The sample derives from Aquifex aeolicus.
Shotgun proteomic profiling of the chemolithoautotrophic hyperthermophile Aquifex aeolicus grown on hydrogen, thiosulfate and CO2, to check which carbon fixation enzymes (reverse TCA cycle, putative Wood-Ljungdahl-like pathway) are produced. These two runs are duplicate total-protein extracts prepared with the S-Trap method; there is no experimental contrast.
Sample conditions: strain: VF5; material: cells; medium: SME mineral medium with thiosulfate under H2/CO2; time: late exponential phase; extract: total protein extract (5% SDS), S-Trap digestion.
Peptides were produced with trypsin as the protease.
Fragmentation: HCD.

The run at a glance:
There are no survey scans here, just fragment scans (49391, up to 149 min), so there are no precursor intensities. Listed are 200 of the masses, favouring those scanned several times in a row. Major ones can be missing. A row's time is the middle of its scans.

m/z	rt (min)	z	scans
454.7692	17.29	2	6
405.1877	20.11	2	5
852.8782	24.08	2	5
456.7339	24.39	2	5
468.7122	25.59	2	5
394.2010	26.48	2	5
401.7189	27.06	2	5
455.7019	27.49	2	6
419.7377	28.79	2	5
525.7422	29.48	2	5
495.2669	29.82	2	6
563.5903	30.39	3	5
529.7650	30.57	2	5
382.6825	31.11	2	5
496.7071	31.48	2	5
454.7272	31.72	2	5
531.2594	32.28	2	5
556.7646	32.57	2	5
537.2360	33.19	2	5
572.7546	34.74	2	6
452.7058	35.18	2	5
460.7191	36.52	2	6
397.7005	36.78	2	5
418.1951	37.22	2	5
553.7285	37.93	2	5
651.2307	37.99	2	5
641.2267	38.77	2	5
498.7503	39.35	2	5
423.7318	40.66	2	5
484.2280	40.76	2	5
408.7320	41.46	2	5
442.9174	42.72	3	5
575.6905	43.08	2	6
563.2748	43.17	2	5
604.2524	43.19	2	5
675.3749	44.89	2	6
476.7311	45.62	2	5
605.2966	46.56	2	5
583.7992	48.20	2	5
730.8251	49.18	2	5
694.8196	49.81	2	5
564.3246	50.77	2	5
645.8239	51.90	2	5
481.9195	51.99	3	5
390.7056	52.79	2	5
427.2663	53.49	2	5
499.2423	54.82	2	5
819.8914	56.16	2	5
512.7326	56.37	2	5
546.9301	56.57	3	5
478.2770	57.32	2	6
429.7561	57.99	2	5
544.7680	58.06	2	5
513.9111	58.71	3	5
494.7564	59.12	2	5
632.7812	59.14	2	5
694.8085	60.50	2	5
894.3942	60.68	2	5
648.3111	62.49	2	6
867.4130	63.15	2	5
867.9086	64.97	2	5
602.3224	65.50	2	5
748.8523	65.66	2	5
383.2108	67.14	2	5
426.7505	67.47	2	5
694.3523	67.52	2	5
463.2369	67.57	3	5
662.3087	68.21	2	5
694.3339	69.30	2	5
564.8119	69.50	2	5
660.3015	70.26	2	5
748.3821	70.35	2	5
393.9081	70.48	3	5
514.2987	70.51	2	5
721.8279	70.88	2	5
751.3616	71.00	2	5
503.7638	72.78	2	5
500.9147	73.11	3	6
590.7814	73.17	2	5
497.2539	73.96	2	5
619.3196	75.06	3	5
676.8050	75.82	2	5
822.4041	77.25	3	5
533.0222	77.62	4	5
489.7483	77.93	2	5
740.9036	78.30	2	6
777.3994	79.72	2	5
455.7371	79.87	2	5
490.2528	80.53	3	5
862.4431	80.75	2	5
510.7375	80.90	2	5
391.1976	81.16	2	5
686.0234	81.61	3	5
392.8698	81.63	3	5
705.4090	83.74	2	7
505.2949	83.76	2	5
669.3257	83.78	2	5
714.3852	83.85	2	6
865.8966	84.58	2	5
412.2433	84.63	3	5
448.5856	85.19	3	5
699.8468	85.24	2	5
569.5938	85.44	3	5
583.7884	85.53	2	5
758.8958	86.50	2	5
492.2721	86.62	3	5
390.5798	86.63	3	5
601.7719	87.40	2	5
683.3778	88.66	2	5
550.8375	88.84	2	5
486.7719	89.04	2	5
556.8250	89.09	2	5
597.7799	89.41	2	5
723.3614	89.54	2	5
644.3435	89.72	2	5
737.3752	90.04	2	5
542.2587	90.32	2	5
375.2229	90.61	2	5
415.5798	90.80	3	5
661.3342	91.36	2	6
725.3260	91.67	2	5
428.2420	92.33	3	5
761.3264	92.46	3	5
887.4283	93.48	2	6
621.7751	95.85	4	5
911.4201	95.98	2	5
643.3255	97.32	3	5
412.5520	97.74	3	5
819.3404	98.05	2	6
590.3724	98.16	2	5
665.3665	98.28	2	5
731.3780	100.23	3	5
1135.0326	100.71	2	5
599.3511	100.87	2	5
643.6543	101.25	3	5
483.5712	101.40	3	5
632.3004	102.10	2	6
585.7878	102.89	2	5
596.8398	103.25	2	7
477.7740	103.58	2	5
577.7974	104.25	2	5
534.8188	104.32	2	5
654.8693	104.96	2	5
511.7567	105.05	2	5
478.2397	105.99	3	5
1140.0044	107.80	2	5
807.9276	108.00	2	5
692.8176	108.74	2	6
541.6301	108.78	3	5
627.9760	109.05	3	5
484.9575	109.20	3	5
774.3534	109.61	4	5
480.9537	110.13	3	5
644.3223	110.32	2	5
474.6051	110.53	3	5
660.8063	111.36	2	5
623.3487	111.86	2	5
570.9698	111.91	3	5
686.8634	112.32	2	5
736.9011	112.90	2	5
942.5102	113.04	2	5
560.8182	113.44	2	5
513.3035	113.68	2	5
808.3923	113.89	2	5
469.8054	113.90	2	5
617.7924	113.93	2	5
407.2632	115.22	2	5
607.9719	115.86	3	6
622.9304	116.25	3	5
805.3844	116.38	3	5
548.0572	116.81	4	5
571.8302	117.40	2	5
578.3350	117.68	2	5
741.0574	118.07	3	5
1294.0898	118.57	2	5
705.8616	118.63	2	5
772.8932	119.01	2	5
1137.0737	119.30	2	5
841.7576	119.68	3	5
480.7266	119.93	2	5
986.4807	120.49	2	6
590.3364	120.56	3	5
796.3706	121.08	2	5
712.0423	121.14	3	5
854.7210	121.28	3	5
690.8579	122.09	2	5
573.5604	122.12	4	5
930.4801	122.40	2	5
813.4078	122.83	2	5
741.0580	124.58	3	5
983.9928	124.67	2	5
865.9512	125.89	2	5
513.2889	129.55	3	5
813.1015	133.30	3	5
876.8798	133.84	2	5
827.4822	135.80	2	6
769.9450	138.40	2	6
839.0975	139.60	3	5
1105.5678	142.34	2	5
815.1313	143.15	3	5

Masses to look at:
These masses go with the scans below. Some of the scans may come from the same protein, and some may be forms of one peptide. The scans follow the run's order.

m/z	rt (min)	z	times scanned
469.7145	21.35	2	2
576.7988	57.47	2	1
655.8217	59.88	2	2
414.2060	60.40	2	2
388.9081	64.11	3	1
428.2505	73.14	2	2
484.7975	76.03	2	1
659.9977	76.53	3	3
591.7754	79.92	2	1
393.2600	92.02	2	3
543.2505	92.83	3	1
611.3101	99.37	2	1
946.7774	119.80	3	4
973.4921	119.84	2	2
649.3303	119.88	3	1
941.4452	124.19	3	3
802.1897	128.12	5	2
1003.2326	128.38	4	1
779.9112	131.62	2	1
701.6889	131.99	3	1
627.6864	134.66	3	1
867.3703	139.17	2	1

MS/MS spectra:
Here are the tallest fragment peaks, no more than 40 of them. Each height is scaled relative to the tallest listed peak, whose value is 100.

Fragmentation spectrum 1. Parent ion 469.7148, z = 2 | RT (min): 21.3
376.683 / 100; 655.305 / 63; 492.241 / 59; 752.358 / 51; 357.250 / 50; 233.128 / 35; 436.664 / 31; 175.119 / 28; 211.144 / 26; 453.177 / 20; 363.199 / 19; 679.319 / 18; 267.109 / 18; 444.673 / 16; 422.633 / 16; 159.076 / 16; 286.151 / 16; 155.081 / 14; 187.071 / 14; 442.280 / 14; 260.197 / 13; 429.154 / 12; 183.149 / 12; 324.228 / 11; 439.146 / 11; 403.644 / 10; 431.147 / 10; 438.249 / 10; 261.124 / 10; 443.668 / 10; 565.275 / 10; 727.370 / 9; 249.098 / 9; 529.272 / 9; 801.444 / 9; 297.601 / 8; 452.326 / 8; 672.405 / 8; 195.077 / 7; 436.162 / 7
Peptide: ADPYETSR (almost certain)
Source protein: Hydrogenase large subunit (mbhL2, O67092)
Matched peaks:
y1: 175.12
y3: 363.20
y4: 492.24
y5: 655.31
y6: 752.36
y6 2+: 376.68
b2: 187.07
a2: 159.08
internal PY-CO: 233.13
internal PY: 261.12

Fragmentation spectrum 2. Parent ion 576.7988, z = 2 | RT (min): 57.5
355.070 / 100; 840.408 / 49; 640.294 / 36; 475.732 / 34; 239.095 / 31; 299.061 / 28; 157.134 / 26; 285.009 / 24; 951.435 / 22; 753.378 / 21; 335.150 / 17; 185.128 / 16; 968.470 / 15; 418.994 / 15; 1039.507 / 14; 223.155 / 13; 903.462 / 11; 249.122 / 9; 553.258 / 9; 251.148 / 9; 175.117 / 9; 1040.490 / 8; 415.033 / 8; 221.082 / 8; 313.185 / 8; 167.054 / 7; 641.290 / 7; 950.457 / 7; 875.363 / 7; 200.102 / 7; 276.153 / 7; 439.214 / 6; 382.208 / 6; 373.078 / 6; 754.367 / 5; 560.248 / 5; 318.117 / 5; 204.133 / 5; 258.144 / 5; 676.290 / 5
Peptide: LAQSLSNYEK (almost certain)
Source protein: Hydrogenase large subunit (mbhL2, O67092)
Matched peaks:
y2: 276.15
y3: 439.21
y4: 553.26
y5: 640.29
y6: 753.38
y7: 840.41
y8: 968.47
y9: 1039.51
b2: 185.13
b3: 313.19
y2-H2O: 258.14
y8-H2O: 950.46
y8-NH3: 951.44
y8-H2O 2+: 475.73
b4-H2O: 382.21
a2: 157.13
internal AQ: 200.10

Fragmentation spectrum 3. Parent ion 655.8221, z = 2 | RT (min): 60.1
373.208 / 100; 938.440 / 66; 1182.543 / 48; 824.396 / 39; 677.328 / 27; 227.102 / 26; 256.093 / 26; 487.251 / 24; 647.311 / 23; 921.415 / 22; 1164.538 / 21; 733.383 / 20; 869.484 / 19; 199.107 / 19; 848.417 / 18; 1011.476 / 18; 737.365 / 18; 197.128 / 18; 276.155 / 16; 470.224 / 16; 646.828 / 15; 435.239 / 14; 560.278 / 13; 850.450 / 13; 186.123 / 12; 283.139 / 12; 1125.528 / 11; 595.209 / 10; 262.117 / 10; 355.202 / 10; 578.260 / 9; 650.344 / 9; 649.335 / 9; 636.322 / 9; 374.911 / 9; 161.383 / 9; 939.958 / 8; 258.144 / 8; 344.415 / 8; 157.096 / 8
Peptide: KGNYDVFNPEK (almost certain)
Source protein: Hydrogenase large subunit (mbhL2, O67092)
Matched peaks:
y2: 276.16
y3: 373.21
y4: 487.25
y6: 733.38
y7: 848.42
y8: 1011.48
y9: 1125.53
y10: 1182.54
b2: 186.12
b5: 578.26
b6: 677.33
b7: 824.40
b8: 938.44
b10: 1164.54
y2-H2O: 258.14
y3-H2O: 355.20
y4-NH3: 470.22
b3-NH3: 283.14
b8-NH3: 921.42
a6: 649.34
prec-H2O 2+: 646.83
prec-NH3 2+: 647.31
internal PE-CO: 199.11
internal PE: 227.10
internal FN: 262.12

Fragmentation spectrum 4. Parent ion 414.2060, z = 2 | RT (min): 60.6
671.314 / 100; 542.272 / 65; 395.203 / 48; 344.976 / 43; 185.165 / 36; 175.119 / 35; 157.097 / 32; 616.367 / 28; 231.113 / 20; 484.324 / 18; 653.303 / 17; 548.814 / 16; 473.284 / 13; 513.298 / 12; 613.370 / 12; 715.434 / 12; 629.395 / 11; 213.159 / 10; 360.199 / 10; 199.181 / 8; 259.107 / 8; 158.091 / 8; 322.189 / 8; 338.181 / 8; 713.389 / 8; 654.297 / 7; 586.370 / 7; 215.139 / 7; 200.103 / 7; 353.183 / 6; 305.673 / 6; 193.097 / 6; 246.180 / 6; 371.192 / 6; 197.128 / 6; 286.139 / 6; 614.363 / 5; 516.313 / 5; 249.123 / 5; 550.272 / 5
Peptide: STPGYFR (about even)
Source protein: Hydrogenase large subunit (mbhL2, O67092), if the peptide is right
Matched peaks:
y1: 175.12
y2: 322.19
y4: 542.27
b3: 286.14
b6: 653.30
y1-NH3: 158.09

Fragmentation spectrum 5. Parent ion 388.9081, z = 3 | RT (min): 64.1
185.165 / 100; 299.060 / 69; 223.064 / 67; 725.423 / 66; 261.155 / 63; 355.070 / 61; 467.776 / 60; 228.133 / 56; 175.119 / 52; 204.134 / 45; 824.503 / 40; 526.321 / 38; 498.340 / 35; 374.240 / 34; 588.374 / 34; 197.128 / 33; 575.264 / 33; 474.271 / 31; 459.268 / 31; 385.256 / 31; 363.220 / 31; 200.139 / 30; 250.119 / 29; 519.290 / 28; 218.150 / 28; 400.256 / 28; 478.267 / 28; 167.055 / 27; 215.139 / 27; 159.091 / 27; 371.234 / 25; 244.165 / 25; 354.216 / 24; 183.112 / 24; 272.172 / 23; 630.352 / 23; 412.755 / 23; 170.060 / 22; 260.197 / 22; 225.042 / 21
Peptide: IVQVHTIIGGK (almost certain)
Source protein: Hydrogenase large subunit (mbhL2, O67092)
Matched peaks:
y2: 204.13
y3: 261.16
y4: 374.24
y5 2+: 244.17
y6: 588.37
y7: 725.42
y7 2+: 363.22
y8: 824.50
y8 2+: 412.76
y10 2+: 526.32
y7-H2O 2+: 354.22
y9-H2O 2+: 467.78
a2: 185.17
internal IGG: 228.13

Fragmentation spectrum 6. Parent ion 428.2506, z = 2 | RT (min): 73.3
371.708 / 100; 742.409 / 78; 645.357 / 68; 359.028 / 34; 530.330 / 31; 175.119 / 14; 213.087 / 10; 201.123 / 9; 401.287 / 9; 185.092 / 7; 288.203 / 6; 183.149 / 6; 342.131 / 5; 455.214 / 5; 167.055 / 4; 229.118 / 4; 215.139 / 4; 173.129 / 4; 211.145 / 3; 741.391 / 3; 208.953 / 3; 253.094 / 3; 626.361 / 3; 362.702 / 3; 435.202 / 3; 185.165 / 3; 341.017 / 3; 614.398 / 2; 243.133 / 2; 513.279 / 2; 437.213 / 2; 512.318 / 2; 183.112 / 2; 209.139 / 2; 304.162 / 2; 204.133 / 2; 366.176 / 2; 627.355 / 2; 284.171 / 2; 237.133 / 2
Peptide: EPVEILR (highly likely)
Source protein: Hydrogenase large subunit (mbhL2, O67092)
Matched peaks:
y1: 175.12
y2: 288.20
y3: 401.29
y4: 530.33
b4: 455.21
y4-H2O: 512.32

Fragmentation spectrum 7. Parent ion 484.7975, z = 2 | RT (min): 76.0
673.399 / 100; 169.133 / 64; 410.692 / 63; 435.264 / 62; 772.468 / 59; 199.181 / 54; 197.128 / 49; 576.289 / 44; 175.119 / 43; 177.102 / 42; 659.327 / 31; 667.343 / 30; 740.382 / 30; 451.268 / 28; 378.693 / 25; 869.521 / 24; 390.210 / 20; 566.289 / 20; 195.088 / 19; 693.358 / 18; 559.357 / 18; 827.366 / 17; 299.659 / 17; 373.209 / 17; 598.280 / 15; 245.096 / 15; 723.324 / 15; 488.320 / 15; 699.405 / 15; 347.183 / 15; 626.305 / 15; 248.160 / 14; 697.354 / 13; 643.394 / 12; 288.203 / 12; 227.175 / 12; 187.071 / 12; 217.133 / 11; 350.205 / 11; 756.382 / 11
Peptide: VPVNASLLR (almost certain)
Source protein: Hydrogenase large subunit (mbhL2, O67092)
Matched peaks:
y1: 175.12
y2: 288.20
y4: 488.32
y5: 559.36
y6: 673.40
y7: 772.47
y8: 869.52
y8 2+: 435.26
b2: 197.13
a2: 169.13
internal LL-CO: 199.18
internal LL: 227.18

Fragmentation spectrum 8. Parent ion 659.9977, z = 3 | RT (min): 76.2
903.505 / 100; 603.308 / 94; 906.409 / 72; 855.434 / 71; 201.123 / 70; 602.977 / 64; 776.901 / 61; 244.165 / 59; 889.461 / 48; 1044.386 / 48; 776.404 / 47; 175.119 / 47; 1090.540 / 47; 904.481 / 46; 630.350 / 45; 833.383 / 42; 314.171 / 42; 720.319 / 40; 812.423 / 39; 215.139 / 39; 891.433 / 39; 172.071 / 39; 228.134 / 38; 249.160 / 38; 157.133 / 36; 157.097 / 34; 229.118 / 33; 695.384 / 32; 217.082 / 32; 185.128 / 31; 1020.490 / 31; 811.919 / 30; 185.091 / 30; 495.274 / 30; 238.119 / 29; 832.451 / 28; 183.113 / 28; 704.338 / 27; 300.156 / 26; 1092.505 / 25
Peptide: GNPSAYEASLVGHSLHNPK (almost certain)
Source protein: Hydrogenase large subunit (mbhL2, O67092)
Matched peaks:
y2: 244.17
y4: 495.27
y6: 695.38
y7: 832.45
y8: 889.46
y12 2+: 630.35
y14 2+: 776.40
y15 2+: 811.92
y16 2+: 855.43
y17 3+: 602.98
b2: 172.07
y17 3+ isotope: 603.31
y14 2+ isotope: 776.90
y15 2+ isotope: 812.42

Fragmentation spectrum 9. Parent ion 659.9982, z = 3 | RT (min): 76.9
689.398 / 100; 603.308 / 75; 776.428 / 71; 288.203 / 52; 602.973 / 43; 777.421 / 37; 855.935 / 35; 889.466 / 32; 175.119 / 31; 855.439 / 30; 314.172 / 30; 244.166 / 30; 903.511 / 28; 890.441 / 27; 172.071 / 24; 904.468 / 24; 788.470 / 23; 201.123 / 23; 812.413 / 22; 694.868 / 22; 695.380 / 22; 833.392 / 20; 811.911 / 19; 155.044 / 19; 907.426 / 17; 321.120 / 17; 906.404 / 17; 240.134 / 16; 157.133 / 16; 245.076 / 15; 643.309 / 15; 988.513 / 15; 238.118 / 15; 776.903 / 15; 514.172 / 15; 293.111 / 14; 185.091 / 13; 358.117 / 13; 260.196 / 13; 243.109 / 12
Same precursor as scan 8. The peaks in common include that scan's b2, y2, y6, y8, y15 2+, y16 2+ and y17 3+.
Peptide: GNPSAYEASLVGHSLHNPK (highly likely)
Source protein: Hydrogenase large subunit (mbhL2, O67092)
Matched peaks:
y2: 244.17
y6: 695.38
y8: 889.47
y9: 988.51
y13 2+: 694.87
y15 2+: 811.91
y16 2+: 855.44
y17 3+: 602.97
b2: 172.07
b2-NH3: 155.04
b18-H2O 2+: 907.43
y17 3+ isotope: 603.31
y15 2+ isotope: 812.41
y16 2+ isotope: 855.94

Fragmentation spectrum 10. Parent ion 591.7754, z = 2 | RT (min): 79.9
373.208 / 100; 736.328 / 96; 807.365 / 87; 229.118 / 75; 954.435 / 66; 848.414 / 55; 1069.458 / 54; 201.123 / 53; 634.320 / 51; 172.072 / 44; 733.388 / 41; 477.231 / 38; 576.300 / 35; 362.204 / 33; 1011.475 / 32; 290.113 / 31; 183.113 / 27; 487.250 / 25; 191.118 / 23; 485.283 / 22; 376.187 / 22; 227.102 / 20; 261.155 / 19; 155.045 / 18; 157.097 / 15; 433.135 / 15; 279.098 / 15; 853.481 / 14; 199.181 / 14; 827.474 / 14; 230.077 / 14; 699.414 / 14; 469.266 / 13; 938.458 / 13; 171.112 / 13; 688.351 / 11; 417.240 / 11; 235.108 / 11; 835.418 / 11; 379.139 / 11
Against scan 3, the neutral mass is about 128.09 Da lighter. Recurring here: that scan's y3, y4, y6, y7 and y8.
Peptide: GNYDVFNPEK (almost certain)
Source protein: Hydrogenase large subunit (mbhL2, O67092)
Matched peaks:
y3: 373.21
y4: 487.25
y5: 634.32
y6: 733.39
y7: 848.41
y8: 1011.48
b2: 172.07
b2-NH3: 155.05
b4-NH3: 433.14

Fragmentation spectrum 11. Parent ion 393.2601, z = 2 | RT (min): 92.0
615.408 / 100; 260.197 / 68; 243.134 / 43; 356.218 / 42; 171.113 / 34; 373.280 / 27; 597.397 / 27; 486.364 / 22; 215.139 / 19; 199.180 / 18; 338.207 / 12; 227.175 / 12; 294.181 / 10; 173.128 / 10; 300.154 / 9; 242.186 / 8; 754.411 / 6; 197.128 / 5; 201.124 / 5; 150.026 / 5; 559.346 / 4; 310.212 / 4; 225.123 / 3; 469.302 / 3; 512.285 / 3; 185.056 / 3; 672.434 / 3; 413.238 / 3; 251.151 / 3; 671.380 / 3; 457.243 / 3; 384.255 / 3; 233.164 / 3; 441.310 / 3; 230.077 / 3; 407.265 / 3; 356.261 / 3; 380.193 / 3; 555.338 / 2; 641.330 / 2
Peptide: GIEIILK (highly likely)
Source protein: Hydrogenase large subunit (mbhL2, O67092)
Matched peaks:
y2: 260.20
y3: 373.28
y4: 486.36
y5: 615.41
b2: 171.11
b3: 300.15
b4: 413.24
y2-H2O: 242.19
y5-H2O: 597.40
prec-H2O 2+: 384.26
internal II-CO: 199.18
internal IE-CO: 215.14
internal IE-H2O: 225.12
internal II: 227.18
internal IE: 243.13
internal IEI-H2O: 338.21
internal IEI: 356.22
internal IEII: 469.30

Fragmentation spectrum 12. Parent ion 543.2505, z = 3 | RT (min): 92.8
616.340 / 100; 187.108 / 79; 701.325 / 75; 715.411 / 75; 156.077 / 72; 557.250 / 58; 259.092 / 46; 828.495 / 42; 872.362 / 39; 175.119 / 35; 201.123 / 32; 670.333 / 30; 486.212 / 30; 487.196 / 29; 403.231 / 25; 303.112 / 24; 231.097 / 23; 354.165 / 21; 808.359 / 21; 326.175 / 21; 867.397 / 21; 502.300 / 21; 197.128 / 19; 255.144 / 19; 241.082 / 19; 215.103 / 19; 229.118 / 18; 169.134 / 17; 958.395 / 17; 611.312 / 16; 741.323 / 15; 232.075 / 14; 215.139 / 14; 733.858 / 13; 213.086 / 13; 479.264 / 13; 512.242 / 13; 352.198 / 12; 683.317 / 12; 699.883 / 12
Peptide: TIHSFDPC[+57.0215]LAC[+57.0215]AVH (almost certain)
Source protein: Hydrogenase large subunit (mbhL2, O67092)
Matched peaks:
y1: 156.08
y2: 255.14
y4: 486.21
y5: 557.25
y6: 670.33
b2: 215.14
b3: 352.20
b6: 701.33
b2-H2O: 197.13
b6-H2O: 683.32
internal AC[+57.0215]A: 303.11
internal HSFD: 487.20

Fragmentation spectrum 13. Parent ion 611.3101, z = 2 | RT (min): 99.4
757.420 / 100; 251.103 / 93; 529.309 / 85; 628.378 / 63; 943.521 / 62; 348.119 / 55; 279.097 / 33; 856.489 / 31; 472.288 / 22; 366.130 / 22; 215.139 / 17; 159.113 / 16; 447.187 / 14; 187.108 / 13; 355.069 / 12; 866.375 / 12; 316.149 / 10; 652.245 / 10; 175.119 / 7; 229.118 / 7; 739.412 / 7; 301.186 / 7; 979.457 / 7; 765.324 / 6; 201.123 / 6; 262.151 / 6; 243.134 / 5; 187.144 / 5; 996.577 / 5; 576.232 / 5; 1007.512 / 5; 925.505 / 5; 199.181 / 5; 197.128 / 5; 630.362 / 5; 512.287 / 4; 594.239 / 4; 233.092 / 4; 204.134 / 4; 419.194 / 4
Peptide: DYSVEVGPLSR (almost certain)
Source protein: Hydrogenase large subunit (mbhL2, O67092)
Matched peaks:
y1: 175.12
y2: 262.15
y4: 472.29
y5: 529.31
y6: 628.38
y7: 757.42
y8: 856.49
y9: 943.52
b2: 279.10
b3: 366.13
b5: 594.24
y5-NH3: 512.29
y7-H2O: 739.41
y9-H2O: 925.51
b3-H2O: 348.12
b4-H2O: 447.19
b5-H2O: 576.23
a2: 251.10
internal SV-CO: 159.11
internal SV: 187.11
internal LS: 201.12
internal VE: 229.12
internal SVE: 316.15

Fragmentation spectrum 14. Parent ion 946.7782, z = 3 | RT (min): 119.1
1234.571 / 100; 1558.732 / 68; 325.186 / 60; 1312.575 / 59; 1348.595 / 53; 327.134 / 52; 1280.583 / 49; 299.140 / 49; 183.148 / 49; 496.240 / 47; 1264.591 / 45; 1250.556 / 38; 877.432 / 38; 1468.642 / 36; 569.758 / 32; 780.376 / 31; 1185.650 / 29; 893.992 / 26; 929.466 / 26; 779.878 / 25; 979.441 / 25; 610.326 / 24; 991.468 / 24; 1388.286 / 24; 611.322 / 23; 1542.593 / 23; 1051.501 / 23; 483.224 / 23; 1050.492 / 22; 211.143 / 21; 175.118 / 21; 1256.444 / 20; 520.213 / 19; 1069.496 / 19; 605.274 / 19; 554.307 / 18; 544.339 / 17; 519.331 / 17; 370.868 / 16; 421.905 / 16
Peptide: NPHPNFAVGGM[+15.9949]AAPINPESDTAINMEK (highly likely)
Source protein: Hydrogenase large subunit (mbhL2, O67092)
Matched peaks:
y11: 1234.57
y12: 1348.60
y14: 1558.73
y14 2+: 779.88
b8: 877.43
b10: 991.47
b10 2+: 496.24
b11 2+: 569.76
b12 2+: 605.27
b13: 1280.58
internal PIN: 325.19
y14 2+ isotope: 780.38

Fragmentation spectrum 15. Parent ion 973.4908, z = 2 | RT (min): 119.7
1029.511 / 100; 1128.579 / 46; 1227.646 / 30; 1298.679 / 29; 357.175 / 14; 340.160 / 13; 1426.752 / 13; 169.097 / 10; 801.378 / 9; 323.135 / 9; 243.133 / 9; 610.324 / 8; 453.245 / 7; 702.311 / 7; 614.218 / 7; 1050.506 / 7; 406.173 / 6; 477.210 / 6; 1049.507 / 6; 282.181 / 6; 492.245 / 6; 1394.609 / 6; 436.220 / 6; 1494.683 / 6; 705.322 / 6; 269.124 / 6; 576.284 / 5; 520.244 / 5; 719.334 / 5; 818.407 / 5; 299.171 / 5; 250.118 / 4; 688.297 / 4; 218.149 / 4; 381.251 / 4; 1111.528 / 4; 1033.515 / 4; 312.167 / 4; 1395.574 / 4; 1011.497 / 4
Peptide: LENYQAVVPTTWNASPR (highly likely)
Source protein: Hydrogenase large subunit (mbhL2, O67092)
Matched peaks:
y9: 1029.51
y10: 1128.58
y11: 1227.65
y12: 1298.68
y13: 1426.75
b2: 243.13
b3: 357.18
b4: 520.24
b6: 719.33
b7: 818.41
y9-H2O: 1011.50
b6-NH3: 702.31
b7-NH3: 801.38
a4: 492.25
internal QAV: 299.17
internal NYQ: 406.17
internal NYQA: 477.21

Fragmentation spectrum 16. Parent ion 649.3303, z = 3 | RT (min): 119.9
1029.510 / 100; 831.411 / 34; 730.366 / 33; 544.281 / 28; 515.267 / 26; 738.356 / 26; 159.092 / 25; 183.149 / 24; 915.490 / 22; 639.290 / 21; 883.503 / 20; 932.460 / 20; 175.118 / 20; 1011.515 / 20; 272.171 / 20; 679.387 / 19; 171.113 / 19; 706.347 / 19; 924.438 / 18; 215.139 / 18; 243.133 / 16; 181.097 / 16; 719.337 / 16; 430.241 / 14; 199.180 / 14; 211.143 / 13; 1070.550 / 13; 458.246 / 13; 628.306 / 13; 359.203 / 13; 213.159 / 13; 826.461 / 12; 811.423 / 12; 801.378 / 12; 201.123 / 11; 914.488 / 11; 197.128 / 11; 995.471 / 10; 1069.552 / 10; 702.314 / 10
The same neutral mass as scan 15, in a different charge state and at about the same time. Shared peaks include that scan's b2, b6 and y9.
Peptide: LENYQAVVPTTWNASPR (almost certain)
Source protein: Hydrogenase large subunit (mbhL2, O67092)
Matched peaks:
y1: 175.12
y2: 272.17
y3: 359.20
y4: 430.24
y5: 544.28
y6: 730.37
y7: 831.41
y8: 932.46
y9: 1029.51
y9 2+: 515.27
b2: 243.13
b6: 719.34
y9-H2O: 1011.52
b6-NH3: 702.31
b7-NH3: 801.38
a2: 215.14
internal AV: 171.11
internal VP: 197.13
imm(W): 159.09

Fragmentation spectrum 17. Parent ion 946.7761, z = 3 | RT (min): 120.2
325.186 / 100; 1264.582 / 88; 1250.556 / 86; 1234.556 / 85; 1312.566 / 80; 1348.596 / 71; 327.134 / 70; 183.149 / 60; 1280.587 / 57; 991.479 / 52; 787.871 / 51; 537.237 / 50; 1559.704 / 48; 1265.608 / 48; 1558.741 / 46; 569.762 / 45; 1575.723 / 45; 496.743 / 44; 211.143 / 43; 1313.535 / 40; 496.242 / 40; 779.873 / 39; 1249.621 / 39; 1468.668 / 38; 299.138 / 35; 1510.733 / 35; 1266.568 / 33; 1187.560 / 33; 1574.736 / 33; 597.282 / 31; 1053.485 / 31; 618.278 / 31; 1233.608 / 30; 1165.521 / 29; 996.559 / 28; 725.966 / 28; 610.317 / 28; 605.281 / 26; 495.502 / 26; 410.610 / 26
Peptide: NPHPNFAVGGMAAPINPESDTAINM[+15.9949]EK (less likely); NPHPNFAVGGM[+15.9949]AAPINPESDTAINMEK (less likely)
Localization is not certain.
Source protein: Hydrogenase large subunit (mbhL2, O67092), if the peptide is right
Matched peaks (first sequence):
y4: 537.24
y11: 1250.56
y14: 1574.74
y14 2+: 787.87
b10: 991.48
b10 2+: 496.24
b12 2+: 597.28
b13: 1264.58
y14-CH4SO: 1510.73
internal PIN: 325.19
b10 2+ isotope: 496.74

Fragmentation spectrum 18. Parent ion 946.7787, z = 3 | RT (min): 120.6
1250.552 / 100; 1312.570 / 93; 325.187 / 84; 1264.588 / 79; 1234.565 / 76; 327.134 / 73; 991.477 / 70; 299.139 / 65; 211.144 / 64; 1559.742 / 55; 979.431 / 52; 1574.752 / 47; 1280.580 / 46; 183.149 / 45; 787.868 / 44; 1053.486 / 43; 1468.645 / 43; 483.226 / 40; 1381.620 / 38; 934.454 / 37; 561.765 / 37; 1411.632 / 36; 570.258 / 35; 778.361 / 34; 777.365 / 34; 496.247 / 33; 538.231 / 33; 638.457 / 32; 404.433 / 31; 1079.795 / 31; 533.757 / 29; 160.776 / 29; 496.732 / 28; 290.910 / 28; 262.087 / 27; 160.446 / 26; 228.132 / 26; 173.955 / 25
Peptide: NPHPNFAVGGMAAPINPESDTAINM[+15.9949]EK (about even)
Source protein: Hydrogenase large subunit (mbhL2, O67092), if the peptide is right
Matched peaks:
y11: 1250.55
y14: 1574.75
y14 2+: 787.87
b7: 778.36
b9: 934.45
b10: 991.48
b10 2+: 496.25
b11 2+: 561.77
b13: 1264.59
internal AVG: 228.13
internal PIN: 325.19

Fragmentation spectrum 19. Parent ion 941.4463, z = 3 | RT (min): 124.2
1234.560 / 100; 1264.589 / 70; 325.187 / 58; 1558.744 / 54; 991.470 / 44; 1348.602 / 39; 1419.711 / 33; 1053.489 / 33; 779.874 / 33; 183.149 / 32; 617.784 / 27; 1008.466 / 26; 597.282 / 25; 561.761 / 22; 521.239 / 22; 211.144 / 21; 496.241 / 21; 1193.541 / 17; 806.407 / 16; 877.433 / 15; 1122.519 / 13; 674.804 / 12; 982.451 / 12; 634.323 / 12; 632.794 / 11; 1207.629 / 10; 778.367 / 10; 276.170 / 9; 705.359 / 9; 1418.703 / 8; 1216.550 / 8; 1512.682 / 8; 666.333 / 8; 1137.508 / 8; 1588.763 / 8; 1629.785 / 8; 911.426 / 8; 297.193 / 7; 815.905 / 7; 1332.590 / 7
Against scan 14, the neutral mass is about 16.00 Da lighter. The peaks in common include that scan's b8, b10, b10 2+, y11, y12, y14 and y14 2+. Moved by the same mass, divided by the ion's charge: scan 14's b11 2+ to 561.76, b12 2+ to 597.28, b13 to 1264.59.
Peptide: NPHPNFAVGGMAAPINPESDTAINMEK (almost certain)
Source protein: Hydrogenase large subunit (mbhL2, O67092)
Matched peaks:
y4: 521.24
y5: 634.32
y6: 705.36
y7: 806.41
y9: 1008.47
y10: 1137.51
y11: 1234.56
y11 2+: 617.78
y12: 1348.60
y12 2+: 674.80
y14: 1558.74
y14 2+: 779.87
y15: 1629.79
b7: 778.37
b8: 877.43
b10: 991.47
b10 2+: 496.24
b11: 1122.52
b11 2+: 561.76
b12: 1193.54
b12 2+: 597.28
b13: 1264.59
b13 2+: 632.79
b16: 1588.76
y11-H2O: 1216.55
internal PI-CO: 183.15
internal PI: 211.14
internal PIN: 325.19

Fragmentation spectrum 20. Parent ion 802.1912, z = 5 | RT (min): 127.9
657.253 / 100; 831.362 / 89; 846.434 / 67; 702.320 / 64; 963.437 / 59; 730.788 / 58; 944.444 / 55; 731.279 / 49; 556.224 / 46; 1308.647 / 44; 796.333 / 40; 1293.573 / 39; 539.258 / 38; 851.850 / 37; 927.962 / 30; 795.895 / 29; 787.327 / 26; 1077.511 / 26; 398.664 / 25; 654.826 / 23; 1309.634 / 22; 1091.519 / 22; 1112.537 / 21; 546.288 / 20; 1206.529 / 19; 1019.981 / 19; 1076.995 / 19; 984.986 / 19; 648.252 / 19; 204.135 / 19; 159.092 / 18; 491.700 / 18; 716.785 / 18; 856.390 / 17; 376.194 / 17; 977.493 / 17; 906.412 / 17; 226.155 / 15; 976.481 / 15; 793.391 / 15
Peptide: YSVGDDKPLHPWEGETNLNYTGPKPPYEYLNVEGK (highly likely)
Source protein: Hydrogenase large subunit (mbhL2, O67092)
Matched peaks:
y2: 204.14
y5: 546.29
y11: 1308.65
y11 2+: 654.83
y15 2+: 846.43
y16 2+: 927.96
y17 2+: 984.99
b10: 1112.54
b16 2+: 906.41
b17 2+: 963.44
b18 2+: 1019.98
b19 2+: 1077.00
y17-NH3 2+: 976.48
imm(W): 159.09

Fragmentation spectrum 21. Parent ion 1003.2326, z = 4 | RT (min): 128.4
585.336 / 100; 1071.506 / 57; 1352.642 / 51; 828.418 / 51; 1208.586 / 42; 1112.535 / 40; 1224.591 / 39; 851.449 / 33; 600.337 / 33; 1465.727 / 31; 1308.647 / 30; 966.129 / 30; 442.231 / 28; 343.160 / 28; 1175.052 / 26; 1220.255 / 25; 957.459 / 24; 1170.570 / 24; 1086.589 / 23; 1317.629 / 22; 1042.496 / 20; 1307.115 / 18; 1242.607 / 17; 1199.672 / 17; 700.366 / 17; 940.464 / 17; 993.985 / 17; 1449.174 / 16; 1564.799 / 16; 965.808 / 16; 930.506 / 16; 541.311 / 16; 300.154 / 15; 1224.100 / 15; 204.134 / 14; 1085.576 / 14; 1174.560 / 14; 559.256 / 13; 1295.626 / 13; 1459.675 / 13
Peptide: YSVGDDKPLHPWEGETN[+0.9840]LNYTGPKPPYEYLNVEGK via the M+2 peak (less likely); YSVGDDKPLHPWEGETNLN[+0.9840]YTGPKPPYEYLNVEGK via the M+2 peak (less likely)
Source protein: Hydrogenase large subunit (mbhL2, O67092), if the peptide is right
Matched peaks (first sequence):
y2: 204.13
y11: 1308.65
y22 2+: 1242.61
y23 2+: 1307.12
y25 3+: 966.13
y32 3+: 1220.26
b10: 1112.54
b9-H2O: 957.46

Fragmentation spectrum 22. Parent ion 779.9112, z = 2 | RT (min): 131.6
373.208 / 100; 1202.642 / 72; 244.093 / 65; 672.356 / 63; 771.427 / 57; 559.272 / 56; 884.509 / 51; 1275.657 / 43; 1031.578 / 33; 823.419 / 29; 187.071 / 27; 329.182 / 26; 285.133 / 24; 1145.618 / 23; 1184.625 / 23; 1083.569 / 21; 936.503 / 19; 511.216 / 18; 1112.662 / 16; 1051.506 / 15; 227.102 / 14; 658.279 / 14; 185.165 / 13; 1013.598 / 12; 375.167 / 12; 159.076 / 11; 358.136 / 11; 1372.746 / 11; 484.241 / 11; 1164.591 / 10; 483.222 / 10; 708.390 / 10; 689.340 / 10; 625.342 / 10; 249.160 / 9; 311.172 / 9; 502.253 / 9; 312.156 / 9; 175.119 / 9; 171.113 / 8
Peptide: GEGLGNFLVLGEPEK (almost certain)
Source protein: Hydrogenase large subunit (mbhL2, O67092)
Matched peaks:
y3: 373.21
y4: 502.25
y5: 559.27
y6: 672.36
y7: 771.43
y8: 884.51
y9: 1031.58
y10: 1145.62
y11: 1202.64
y13: 1372.75
b2: 187.07
b3: 244.09
y4-H2O: 484.24
y11-H2O: 1184.63
b6-NH3: 511.22
b7-NH3: 658.28
a2: 159.08
internal GL: 171.11
internal EP: 227.10

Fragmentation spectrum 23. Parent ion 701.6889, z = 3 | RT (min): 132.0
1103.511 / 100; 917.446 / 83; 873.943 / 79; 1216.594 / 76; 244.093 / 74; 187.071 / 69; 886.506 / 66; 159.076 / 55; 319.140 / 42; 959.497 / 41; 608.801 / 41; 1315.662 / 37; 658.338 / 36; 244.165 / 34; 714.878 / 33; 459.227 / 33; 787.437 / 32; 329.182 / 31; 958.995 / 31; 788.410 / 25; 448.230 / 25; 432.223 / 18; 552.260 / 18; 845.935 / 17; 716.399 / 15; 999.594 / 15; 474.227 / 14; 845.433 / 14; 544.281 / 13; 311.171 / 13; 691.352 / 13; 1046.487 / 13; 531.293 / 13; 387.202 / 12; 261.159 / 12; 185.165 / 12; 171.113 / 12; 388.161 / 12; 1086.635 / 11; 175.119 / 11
Relative to scan 22, the neutral mass is about 544.24 Da heavier. Shared peaks include that scan's b2 and b3. Moved by the same mass: scan 22's y3 to 917.45 (y7 here), y4 to 1046.49 (y8 here), y5 to 1103.51 (y9 here), y6 to 1216.59 (y10 here), y7 to 1315.66 (y11 here).
Peptide: GEGLGNFLVLGEPEKDSWR (almost certain)
Source protein: Hydrogenase large subunit (mbhL2, O67092)
Matched peaks:
y1: 175.12
y3: 448.23
y5: 691.35
y7: 917.45
y7 2+: 459.23
y8: 1046.49
y9: 1103.51
y9 2+: 552.26
y10: 1216.59
y10 2+: 608.80
y11: 1315.66
y11 2+: 658.34
y12 2+: 714.88
y13 2+: 788.41
y14 2+: 845.43
y15 2+: 873.94
y17 2+: 959.00
b2: 187.07
b3: 244.09
a2: 159.08
internal GL: 171.11
internal FL: 261.16
internal GNF: 319.14
internal LGNF: 432.22
y14 2+ isotope: 845.94
y17 2+ isotope: 959.50

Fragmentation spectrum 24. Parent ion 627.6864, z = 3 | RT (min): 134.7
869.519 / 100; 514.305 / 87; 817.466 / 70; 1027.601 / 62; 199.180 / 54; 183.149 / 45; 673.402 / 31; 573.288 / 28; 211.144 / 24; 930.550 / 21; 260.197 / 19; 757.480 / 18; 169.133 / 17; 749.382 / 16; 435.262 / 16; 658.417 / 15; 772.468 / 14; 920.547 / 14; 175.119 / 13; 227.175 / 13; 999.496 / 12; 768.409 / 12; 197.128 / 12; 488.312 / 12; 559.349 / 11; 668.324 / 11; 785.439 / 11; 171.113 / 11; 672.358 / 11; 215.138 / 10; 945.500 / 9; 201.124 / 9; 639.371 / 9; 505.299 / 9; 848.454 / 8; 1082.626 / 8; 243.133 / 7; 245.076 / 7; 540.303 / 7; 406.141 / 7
Against scan 7, this peptide measures about 912.46 Da heavier. Recurring here: that scan's y1, y4, y5, y6, y7, y8 and y8 2+.
Peptide: AVEDALSINVPVNASLLR (highly likely)
Source protein: Hydrogenase large subunit (mbhL2, O67092)
Matched peaks:
y1: 175.12
y4: 488.31
y5: 559.35
y6: 673.40
y7: 772.47
y8: 869.52
y8 2+: 435.26
y10: 1082.63
b2: 171.11
b7-H2O: 668.32

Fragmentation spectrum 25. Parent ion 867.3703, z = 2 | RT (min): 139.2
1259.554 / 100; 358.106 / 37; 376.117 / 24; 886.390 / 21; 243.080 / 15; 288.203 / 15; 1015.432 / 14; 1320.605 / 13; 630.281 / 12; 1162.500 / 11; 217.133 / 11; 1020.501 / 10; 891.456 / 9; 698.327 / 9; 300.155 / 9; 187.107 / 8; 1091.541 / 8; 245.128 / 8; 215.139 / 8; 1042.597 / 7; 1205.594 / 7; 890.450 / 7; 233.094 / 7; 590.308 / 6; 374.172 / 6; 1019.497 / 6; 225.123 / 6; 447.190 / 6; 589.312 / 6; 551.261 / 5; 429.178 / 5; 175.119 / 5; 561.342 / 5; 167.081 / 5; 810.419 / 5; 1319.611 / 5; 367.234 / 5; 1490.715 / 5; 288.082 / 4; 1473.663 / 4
Peptide: EMDVPFEGMFSTMGR (almost certain)
Source protein: Hydrogenase large subunit (mbhL2, O67092)
Matched peaks:
y1: 175.12
y5: 551.26
y6: 698.33
y8: 886.39
y9: 1015.43
y10: 1162.50
y11: 1259.55
y11 2+: 630.28
b3: 376.12
b2-H2O: 243.08
b3-H2O: 358.11
a2: 233.09
internal PF-CO: 217.13
internal PF: 245.13
internal PFE: 374.17
Probably mixed in: ELGIDNAEAMVWDLR (2+), giving y2 288.20, b3 300.16, y4 589.31, y7 890.45, y8 1019.50, y11 1319.61

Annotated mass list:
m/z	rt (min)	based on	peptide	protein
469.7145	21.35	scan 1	ADPYETSR	mbhL2
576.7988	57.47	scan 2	LAQSLSNYEK	mbhL2
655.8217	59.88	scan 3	KGNYDVFNPEK	mbhL2
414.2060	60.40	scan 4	STPGYFR (uncertain)	mbhL2, if the peptide is right
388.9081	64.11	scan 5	IVQVHTIIGGK	mbhL2
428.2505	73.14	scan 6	EPVEILR	mbhL2
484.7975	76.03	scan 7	VPVNASLLR	mbhL2
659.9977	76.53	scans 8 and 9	GNPSAYEASLVGHSLHNPK	mbhL2
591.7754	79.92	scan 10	GNYDVFNPEK	mbhL2
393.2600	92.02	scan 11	GIEIILK	mbhL2
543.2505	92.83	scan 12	TIHSFDPC[+57.0215]LAC[+57.0215]AVH	mbhL2
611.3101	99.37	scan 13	DYSVEVGPLSR	mbhL2
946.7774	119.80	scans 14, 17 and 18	NPHPNFAVGGM[+15.9949]AAPINPESDTAINMEK	mbhL2
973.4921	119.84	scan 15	LENYQAVVPTTWNASPR	mbhL2
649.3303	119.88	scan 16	LENYQAVVPTTWNASPR	mbhL2
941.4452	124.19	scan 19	NPHPNFAVGGMAAPINPESDTAINMEK	mbhL2
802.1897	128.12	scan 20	YSVGDDKPLHPWEGETNLNYTGPKPPYEYLNVEGK	mbhL2
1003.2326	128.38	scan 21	YSVGDDKPLHPWEGETN[+0.9840]LNYTGPKPPYEYLNVEGK via the M+2 peak (only a guess)	mbhL2, if the peptide is right
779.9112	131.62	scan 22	GEGLGNFLVLGEPEK	mbhL2
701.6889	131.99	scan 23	GEGLGNFLVLGEPEKDSWR	mbhL2
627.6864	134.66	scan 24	AVEDALSINVPVNASLLR	mbhL2
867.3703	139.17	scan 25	EMDVPFEGMFSTMGR	mbhL2

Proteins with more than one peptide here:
- Scans 1, 2, 3, 5, 6, 7, 8, 9, 10, 11, 12, 13, 14, 15, 16, 19, 20, 22, 23, 24 and 25: 18 peptides of Hydrogenase large subunit (mbhL2, O67092). These scans cover residues 39-45, 74-91, 124-141, 200-237, 274-292, 330-364, 375-385, 407-421, 449-459, 493-509 and 513-552 of its 564 residues. Scans 4, 17, 18 and 21 may belong here too.